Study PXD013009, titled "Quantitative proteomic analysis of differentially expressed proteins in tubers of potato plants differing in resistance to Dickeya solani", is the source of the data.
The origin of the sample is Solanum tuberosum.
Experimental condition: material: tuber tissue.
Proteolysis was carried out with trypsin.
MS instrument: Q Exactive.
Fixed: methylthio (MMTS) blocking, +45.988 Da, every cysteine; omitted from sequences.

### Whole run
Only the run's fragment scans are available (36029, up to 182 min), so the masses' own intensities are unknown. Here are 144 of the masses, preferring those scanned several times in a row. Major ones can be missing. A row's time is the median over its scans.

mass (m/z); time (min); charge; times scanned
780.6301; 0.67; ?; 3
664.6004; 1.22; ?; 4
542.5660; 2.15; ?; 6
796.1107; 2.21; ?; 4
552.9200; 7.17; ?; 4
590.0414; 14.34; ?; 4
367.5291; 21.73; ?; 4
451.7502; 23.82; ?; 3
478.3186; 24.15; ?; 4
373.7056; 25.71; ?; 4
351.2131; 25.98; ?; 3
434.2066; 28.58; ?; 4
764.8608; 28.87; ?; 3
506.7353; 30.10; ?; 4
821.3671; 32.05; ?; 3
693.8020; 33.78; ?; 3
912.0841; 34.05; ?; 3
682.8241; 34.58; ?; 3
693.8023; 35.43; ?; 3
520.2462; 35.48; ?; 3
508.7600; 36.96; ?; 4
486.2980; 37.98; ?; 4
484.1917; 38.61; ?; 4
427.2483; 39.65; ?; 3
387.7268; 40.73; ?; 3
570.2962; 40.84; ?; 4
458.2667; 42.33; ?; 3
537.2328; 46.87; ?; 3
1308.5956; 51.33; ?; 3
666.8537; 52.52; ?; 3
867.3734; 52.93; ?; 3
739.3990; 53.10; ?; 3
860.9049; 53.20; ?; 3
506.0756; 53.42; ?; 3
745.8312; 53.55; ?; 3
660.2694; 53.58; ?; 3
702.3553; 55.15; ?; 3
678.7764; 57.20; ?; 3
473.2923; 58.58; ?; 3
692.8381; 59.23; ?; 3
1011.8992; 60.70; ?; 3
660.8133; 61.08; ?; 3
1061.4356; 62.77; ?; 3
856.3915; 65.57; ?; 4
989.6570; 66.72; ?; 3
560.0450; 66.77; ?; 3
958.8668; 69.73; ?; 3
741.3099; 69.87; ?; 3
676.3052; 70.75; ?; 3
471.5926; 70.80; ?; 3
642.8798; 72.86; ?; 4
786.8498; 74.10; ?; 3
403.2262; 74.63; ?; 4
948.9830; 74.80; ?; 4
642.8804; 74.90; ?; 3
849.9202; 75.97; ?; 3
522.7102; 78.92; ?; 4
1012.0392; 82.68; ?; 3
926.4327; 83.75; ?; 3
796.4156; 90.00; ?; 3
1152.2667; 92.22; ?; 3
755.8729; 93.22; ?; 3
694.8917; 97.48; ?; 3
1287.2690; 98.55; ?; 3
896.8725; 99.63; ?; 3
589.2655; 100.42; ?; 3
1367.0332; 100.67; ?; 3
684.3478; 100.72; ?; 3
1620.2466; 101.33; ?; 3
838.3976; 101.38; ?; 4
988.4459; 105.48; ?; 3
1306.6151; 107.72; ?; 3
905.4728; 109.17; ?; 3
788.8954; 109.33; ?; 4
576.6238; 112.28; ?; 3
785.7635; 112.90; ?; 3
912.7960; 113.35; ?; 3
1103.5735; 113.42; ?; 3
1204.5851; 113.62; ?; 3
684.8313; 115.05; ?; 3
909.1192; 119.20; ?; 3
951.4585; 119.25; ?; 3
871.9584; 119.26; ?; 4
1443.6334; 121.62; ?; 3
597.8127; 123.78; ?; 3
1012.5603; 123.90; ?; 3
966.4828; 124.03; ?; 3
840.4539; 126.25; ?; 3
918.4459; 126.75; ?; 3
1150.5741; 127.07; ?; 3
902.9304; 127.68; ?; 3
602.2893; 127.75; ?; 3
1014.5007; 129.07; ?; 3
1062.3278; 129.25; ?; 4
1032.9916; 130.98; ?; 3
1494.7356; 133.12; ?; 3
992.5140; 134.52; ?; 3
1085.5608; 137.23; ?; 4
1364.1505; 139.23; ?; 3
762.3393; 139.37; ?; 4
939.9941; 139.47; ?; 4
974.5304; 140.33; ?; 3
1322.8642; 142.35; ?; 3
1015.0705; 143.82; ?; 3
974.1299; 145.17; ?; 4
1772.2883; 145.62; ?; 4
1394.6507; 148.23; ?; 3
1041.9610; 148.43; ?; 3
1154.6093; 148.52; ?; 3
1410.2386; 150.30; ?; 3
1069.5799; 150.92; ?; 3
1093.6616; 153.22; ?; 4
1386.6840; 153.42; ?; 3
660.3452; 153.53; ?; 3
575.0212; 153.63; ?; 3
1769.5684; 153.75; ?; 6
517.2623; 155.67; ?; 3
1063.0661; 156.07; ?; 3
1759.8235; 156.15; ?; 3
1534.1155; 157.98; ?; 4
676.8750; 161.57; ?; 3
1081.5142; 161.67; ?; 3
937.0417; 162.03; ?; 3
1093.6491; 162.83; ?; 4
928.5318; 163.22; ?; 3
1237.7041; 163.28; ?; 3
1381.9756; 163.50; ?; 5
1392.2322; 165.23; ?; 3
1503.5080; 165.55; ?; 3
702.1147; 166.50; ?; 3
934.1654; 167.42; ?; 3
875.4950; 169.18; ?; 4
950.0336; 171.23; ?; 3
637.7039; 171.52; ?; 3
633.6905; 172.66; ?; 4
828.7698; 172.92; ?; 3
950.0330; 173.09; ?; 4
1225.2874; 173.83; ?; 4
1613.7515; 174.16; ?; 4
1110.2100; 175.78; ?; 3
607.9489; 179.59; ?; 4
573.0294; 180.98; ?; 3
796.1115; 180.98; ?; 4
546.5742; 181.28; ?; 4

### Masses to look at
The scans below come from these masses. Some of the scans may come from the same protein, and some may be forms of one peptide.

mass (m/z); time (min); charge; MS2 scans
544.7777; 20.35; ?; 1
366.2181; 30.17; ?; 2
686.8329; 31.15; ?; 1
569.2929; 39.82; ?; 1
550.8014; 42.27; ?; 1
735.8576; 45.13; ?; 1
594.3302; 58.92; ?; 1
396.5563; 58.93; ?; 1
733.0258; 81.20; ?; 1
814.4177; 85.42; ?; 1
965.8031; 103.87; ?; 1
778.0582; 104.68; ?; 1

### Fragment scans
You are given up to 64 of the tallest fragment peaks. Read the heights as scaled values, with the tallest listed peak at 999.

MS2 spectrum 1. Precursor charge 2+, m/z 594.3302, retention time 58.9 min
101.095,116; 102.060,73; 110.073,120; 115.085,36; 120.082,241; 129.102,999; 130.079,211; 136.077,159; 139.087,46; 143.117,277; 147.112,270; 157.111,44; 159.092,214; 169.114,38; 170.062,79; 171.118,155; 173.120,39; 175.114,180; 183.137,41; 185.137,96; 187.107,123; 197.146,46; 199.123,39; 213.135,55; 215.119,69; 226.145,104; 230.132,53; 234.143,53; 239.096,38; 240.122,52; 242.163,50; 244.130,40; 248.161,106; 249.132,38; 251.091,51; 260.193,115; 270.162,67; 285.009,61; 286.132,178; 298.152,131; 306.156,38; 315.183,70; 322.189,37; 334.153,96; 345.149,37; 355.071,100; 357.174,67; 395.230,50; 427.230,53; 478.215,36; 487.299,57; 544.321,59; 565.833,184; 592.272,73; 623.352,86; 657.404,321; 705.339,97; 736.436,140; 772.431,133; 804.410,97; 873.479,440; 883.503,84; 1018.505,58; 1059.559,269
What each peak is: y4+ at 487.299; y6+ at 657.404; y7+ at 772.431; y8+ at 873.479; y9+ at 1059.559; b2+ at 315.183; b2-NH3+ at 298.152; b5-NH3++ at 286.132; immonium W at 159.092
ID: KWTDGLALQR
Posterior probability: 99%
Competing matches: none

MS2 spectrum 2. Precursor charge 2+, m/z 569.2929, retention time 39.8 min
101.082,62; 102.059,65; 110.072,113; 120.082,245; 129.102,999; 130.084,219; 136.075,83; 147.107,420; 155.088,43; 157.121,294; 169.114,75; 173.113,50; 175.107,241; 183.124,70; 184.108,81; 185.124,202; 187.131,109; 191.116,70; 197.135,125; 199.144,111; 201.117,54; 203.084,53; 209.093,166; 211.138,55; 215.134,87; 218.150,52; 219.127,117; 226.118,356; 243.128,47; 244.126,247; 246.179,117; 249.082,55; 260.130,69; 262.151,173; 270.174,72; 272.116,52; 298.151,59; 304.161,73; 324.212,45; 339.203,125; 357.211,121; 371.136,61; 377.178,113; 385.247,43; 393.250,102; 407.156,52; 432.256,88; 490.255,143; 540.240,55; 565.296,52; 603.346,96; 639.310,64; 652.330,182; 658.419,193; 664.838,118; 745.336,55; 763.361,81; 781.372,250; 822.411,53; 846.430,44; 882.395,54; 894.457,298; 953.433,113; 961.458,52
What each peak is: y2+ at 246.179; y3+ at 393.250; y5+ at 565.296; y6+ at 652.330; y7+ at 781.372; y8+ at 894.457; b2+ at 244.126; b3+ at 357.211; b7+ at 745.336; y1-H2O+ at 129.102; y7-H2O+ at 763.361; b2-H2O+ at 226.118; b3-H2O+ at 339.203; int SGDF at 407.156; immonium F at 120.082
ID: DKLESGDFVK
Posterior probability: 99%
Competing matches: none

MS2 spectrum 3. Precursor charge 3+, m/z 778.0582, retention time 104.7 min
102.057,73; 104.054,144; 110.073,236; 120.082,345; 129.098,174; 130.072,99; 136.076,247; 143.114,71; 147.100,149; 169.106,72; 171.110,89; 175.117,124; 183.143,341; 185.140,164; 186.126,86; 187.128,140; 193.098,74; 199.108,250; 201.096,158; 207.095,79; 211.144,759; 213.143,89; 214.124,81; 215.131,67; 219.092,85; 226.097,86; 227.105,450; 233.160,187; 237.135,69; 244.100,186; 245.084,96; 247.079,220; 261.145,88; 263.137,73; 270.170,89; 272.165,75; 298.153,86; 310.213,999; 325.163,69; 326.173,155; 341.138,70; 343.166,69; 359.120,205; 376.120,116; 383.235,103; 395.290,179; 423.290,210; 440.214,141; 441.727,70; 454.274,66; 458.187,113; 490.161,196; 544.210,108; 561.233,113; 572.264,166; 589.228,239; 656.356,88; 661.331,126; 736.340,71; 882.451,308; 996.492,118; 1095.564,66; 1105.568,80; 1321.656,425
What each peak is: y3+ at 383.235; y4+ at 454.274; y6+ at 656.356; y8+ at 882.451; y8++ at 441.727; y9+ at 996.492; y10+ at 1095.564; y12+ at 1321.656; y12++ at 661.331; b2+ at 247.079; b3+ at 376.120; b4+ at 490.161; b5+ at 589.228; a5+ at 561.233; int VPL at 310.213; int PEV at 326.173; int DEN at 359.120; int ENVP at 440.214; int DENV at 458.187; immonium E at 102.057; immonium M at 104.054; immonium H at 110.073
ID: MDENVPLVIPEVNPEAMAHVK
Posterior probability: 99%
Competing matches: none

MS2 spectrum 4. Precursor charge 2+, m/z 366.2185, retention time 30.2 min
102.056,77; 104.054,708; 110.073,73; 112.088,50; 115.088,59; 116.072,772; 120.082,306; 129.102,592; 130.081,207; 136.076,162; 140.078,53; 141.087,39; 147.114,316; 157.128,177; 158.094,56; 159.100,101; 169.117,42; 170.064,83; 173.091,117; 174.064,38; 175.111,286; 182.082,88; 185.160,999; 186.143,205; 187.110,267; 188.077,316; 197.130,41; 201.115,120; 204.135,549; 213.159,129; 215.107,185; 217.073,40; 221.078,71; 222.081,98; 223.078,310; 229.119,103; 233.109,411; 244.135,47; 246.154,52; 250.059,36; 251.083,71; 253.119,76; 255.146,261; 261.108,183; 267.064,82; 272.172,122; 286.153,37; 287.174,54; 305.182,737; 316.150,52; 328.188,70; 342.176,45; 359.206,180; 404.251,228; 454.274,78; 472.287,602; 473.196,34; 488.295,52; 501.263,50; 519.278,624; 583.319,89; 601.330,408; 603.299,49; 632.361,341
What each peak is: y1+ at 147.114; y2+ at 204.135; y4+ at 404.251; y5+ at 519.278; y6+ at 632.361; b2+ at 213.159; b3+ at 328.188; y1-H2O+ at 129.102; y2-NH3+ at 187.110; y5-H2O+ at 501.263
ID: VLDLSGK
Posterior probability: 25%
Competing matches: VLDISGK - 25%; IVVDTGK - 10%

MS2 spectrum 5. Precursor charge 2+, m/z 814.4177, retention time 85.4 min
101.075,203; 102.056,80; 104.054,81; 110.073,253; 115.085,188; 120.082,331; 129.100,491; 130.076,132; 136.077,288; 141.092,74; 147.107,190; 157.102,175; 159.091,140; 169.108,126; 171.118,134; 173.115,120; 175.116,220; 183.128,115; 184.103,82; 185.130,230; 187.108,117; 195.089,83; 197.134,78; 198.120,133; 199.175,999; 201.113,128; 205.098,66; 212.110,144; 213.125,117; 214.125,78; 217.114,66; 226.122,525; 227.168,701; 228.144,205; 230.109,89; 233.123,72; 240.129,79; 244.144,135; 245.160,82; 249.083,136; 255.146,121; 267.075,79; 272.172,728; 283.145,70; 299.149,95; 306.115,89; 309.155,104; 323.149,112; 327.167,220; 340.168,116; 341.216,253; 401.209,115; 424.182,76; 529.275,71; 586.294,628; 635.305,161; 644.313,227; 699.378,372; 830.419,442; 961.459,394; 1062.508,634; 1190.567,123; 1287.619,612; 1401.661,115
What each peak is: y2+ at 272.172; y4+ at 529.275; y5+ at 586.294; y6+ at 699.378; y7+ at 830.419; y8+ at 961.459; y9+ at 1062.508; y10+ at 1190.567; y11+ at 1287.619; y11++ at 644.313; y12+ at 1401.661; b3+ at 341.216; y2-NH3+ at 255.146; y11-H2O++ at 635.305; int PQT-H2O at 309.155; int PQT at 327.167; immonium E at 102.056; immonium M at 104.054
ID: LINPQTMMLGQEPR
Posterior probability: 99%
Competing matches: none

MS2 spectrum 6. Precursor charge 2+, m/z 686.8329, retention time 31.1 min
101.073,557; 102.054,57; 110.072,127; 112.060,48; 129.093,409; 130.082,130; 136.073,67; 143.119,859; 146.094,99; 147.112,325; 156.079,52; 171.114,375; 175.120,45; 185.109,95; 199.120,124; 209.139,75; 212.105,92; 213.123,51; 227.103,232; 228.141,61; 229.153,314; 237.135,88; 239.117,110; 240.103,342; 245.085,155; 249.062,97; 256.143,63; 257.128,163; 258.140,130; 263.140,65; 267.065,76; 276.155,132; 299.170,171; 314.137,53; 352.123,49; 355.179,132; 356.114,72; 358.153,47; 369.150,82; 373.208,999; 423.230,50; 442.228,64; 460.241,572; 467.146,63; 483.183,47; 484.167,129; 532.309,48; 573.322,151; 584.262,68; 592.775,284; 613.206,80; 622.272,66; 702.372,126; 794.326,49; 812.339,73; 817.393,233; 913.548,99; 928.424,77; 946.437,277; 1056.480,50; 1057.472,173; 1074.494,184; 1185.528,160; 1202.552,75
What each peak is: y1+ at 147.112; y2+ at 276.155; y3+ at 373.208; y4+ at 460.241; y5+ at 573.322; y6+ at 702.372; y7+ at 817.393; y8+ at 946.437; y9+ at 1074.494; y10+ at 1202.552; b2+ at 171.114; b3+ at 299.170; y4-H2O+ at 442.228; y8-H2O+ at 928.424; y9-H2O+ at 1056.480; y9-NH3+ at 1057.472; y10-NH3+ at 1185.528; y10-H2O++ at 592.775; a2+ at 143.119; int PE at 227.103; immonium E at 102.054
ID: AVQQEDELSPEK
Posterior probability: 99%
Competing matches: none

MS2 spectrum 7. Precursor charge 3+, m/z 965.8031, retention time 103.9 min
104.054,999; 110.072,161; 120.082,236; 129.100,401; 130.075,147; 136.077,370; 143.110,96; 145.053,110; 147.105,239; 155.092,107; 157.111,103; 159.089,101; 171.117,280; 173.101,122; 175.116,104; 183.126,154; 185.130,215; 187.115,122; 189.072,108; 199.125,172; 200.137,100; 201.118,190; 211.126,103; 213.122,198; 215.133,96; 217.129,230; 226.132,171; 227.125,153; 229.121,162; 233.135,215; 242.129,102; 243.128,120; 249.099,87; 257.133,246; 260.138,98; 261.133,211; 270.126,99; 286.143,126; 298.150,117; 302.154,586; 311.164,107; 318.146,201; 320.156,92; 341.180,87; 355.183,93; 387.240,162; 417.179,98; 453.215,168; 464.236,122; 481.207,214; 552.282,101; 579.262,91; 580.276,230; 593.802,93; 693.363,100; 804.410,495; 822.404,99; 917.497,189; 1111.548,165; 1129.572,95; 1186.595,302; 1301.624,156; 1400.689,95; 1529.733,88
What each peak is: y4+ at 464.236; y5+ at 579.262; y7+ at 804.410; y8+ at 917.497; y10+ at 1129.572; y11+ at 1186.595; y11++ at 593.802; y12+ at 1301.624; y13+ at 1400.689; y14+ at 1529.733; y20++ at 1111.548; b3+ at 302.154; int IDG at 286.143; int PYG at 318.146; int PKD at 341.180; int GMID at 417.179; int PYGY at 481.207; int PYGYV at 580.276; int PYGYVI at 693.363; immonium M at 104.054; immonium Y at 136.077
ID: LGMIDGSPYGYVIEVDGPDLPKDESTK
Posterior probability: 90%
Competing matches: none

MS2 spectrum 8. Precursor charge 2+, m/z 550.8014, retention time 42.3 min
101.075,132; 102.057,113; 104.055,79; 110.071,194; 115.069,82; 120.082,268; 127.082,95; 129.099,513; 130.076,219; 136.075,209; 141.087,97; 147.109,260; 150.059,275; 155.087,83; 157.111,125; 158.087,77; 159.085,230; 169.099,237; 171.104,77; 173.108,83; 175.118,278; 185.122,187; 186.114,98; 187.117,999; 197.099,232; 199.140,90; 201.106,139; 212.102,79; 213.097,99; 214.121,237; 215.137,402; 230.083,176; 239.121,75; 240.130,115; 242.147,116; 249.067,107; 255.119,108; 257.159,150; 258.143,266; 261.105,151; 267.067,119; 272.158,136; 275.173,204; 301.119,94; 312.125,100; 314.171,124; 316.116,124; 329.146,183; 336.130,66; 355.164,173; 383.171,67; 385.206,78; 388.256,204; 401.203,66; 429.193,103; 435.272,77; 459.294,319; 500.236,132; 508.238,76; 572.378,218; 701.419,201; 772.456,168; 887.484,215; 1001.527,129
What each peak is: y2+ at 275.173; y3+ at 388.256; y4+ at 459.294; y5+ at 572.378; y6+ at 701.419; y7+ at 772.456; y8+ at 887.484; y9+ at 1001.527; b2+ at 214.121; b3+ at 329.146; y2-H2O+ at 257.159; y2-NH3+ at 258.143; int AEI at 314.171; int DAE at 316.116; int AEIA at 385.206
ID: VNDAEIALQK
Posterior probability: 99%
Competing matches: none

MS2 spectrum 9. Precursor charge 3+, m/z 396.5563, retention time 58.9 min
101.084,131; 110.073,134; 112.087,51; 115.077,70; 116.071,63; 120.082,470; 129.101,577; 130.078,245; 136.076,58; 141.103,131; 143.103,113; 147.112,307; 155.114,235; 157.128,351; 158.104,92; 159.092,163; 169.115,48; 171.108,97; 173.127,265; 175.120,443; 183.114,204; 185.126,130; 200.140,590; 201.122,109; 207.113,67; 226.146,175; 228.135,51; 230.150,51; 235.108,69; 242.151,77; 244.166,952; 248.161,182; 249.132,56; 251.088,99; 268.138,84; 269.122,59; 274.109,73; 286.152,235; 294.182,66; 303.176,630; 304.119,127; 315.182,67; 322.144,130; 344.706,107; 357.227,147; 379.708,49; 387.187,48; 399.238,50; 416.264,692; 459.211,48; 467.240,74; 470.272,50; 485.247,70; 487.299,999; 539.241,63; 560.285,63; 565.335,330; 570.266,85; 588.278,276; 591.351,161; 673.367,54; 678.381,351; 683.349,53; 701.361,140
What each peak is: y1+ at 175.120; y2+ at 303.176; y3+ at 416.264; y4+ at 487.299; b2+ at 315.182; b5+ at 588.278; b6+ at 701.361; y2-NH3+ at 286.152; y3-NH3+ at 399.238; y4-NH3+ at 470.272; b5-H2O+ at 570.266; b6-H2O+ at 683.349; a5+ at 560.285; a6+ at 673.367; int GLA at 242.151; int TDGL at 387.187; immonium R-NH3 at 112.087; immonium W at 159.092
ID: KWTDGLALQR
Posterior probability: 99%
Competing matches: none

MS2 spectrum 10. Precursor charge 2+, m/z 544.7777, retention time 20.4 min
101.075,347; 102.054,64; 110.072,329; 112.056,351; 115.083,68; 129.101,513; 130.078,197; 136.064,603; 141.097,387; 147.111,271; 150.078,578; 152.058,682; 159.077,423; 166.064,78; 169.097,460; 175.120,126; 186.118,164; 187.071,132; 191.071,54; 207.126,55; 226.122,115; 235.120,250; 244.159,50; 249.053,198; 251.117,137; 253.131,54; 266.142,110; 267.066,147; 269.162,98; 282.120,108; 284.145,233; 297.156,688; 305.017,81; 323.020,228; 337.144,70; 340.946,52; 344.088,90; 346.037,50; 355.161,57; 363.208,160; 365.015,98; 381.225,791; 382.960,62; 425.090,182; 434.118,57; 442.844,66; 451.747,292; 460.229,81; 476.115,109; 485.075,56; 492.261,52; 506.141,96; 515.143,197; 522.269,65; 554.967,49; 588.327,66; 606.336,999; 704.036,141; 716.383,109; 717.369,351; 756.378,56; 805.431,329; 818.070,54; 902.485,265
What each peak is: y1+ at 147.111; y3+ at 381.225; y5+ at 606.336; y7+ at 805.431; y8+ at 902.485; y8++ at 451.747; b2+ at 187.071; b4+ at 355.161; y1-H2O+ at 129.101; y4-NH3+ at 492.261; y6-NH3+ at 717.369; a2+ at 159.077; int PAQ at 297.156; int PQPH at 460.229; int PAQPQ at 522.269; immonium H at 110.072
ID: DAPAQPQPHK
Posterior probability: 99%
Competing matches: none

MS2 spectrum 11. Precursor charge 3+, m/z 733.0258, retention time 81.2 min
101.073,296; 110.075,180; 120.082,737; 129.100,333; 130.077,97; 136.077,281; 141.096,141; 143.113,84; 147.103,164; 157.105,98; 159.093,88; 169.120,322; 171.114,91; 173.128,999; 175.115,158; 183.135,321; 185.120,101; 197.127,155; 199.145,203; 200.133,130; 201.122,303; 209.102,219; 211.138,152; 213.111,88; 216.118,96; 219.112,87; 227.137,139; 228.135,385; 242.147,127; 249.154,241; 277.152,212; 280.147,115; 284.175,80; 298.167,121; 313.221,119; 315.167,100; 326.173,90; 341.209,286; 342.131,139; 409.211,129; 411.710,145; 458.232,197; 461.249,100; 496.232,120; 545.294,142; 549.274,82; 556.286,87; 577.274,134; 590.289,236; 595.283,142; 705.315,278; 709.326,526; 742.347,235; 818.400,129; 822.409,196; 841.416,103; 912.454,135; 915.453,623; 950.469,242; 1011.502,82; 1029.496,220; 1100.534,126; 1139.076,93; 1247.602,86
What each peak is: y4+ at 461.249; y5+ at 590.289; y6+ at 705.315; y7+ at 818.400; y8+ at 915.453; y8++ at 458.232; y9+ at 1029.496; y10+ at 1100.534; y11+ at 1247.602; b2+ at 209.102; b6+ at 595.283; b7+ at 709.326; b8+ at 822.409; b8++ at 411.710; b9+ at 950.469; b10++ at 549.274; b6-H2O+ at 577.274; int PLD at 326.173; immonium F at 120.082
ID: AHAESVNLQFANPLDENTAR
Posterior probability: 99%
Competing matches: none

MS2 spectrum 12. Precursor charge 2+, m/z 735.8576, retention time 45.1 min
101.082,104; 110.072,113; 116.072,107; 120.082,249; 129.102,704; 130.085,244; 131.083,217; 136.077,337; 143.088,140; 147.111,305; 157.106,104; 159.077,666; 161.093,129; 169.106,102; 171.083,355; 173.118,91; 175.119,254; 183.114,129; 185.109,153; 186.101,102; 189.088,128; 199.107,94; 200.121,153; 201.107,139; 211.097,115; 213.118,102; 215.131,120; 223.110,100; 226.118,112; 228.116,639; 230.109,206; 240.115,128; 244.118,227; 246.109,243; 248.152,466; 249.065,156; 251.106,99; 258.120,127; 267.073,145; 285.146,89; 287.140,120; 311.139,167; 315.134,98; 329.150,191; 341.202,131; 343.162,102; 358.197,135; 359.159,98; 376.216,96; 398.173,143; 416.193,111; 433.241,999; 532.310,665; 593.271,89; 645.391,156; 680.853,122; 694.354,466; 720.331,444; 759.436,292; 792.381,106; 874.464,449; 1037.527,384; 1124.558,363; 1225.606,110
What each peak is: y1+ at 147.111; y3+ at 376.216; y4+ at 433.241; y5+ at 532.310; y6+ at 645.391; y7+ at 759.436; y8+ at 874.464; y9+ at 1037.527; y10+ at 1124.558; y11+ at 1225.606; b2+ at 159.077; b3+ at 246.109; y1-H2O+ at 129.102; y1-NH3+ at 130.085; b4-H2O+ at 329.150; a2+ at 131.083; int ST-CO at 161.093; int ST at 189.088; int DNI at 343.162; immonium Y at 136.077
ID: TGSTSYDNIVGQTK
Posterior probability: 99%
Competing matches: none

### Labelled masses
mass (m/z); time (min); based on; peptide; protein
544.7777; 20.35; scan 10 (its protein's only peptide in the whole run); DAPAQPQPHK; Matrin-type domain-containing protein (A0ABQ7TSK8) (rests on one peptide)
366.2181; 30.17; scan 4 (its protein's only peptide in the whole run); VLDLSGK (only a guess); Miraculin-like (A0ABQ7VF25), if the peptide is right (rests on one peptide)
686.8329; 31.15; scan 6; AVQQEDELSPEK; 26S proteasome non-ATPase regulatory subunit (M1AE01)
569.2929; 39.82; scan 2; DKLESGDFVK; Heat shock 70 kDa protein (A0ABQ7UAP8)
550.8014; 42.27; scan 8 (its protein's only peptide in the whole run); VNDAEIALQK; RCK N-terminal domain-containing protein (A0ABQ7WWT0) (rests on one peptide)
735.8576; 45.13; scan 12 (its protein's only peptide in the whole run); TGSTSYDNIVGQTK; Uncharacterized protein (A0ABQ7V9F3) (rests on one peptide)
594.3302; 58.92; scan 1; KWTDGLALQR; 26S proteasome non-ATPase regulatory subunit (M1AE01)
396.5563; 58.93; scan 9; KWTDGLALQR; 26S proteasome non-ATPase regulatory subunit (M1AE01)
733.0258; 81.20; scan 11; AHAESVNLQFANPLDENTAR; aspartate-semialdehyde dehydrogenase (A0ABQ7WIP8)
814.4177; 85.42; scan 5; LINPQTMMLGQEPR; 26S proteasome non-ATPase regulatory subunit (M1AE01)
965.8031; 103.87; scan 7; LGMIDGSPYGYVIEVDGPDLPKDESTK; Heat shock 70 kDa protein (A0ABQ7UAP8)
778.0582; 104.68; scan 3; MDENVPLVIPEVNPEAMAHVK; aspartate-semialdehyde dehydrogenase (A0ABQ7WIP8)

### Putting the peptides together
- Scans 1, 5, 6 and 9: 3 peptides of 26S proteasome non-ATPase regulatory subunit (LOC102605209, M1AE01). These scans cover residues 165-178, 227-236 and 261-272 of its 312 residues.
- Scans 2 and 7: 2 peptides of Heat shock 70 kDa protein (KY290_031566, A0ABQ7UAP8). These scans cover residues 430-456 and 680-689 of its 890 residues.
- Scans 3 and 11: 2 peptides of aspartate-semialdehyde dehydrogenase (KY290_000023, A0ABQ7WIP8). These scans cover residues 148-168 and 294-313 of its 387 residues.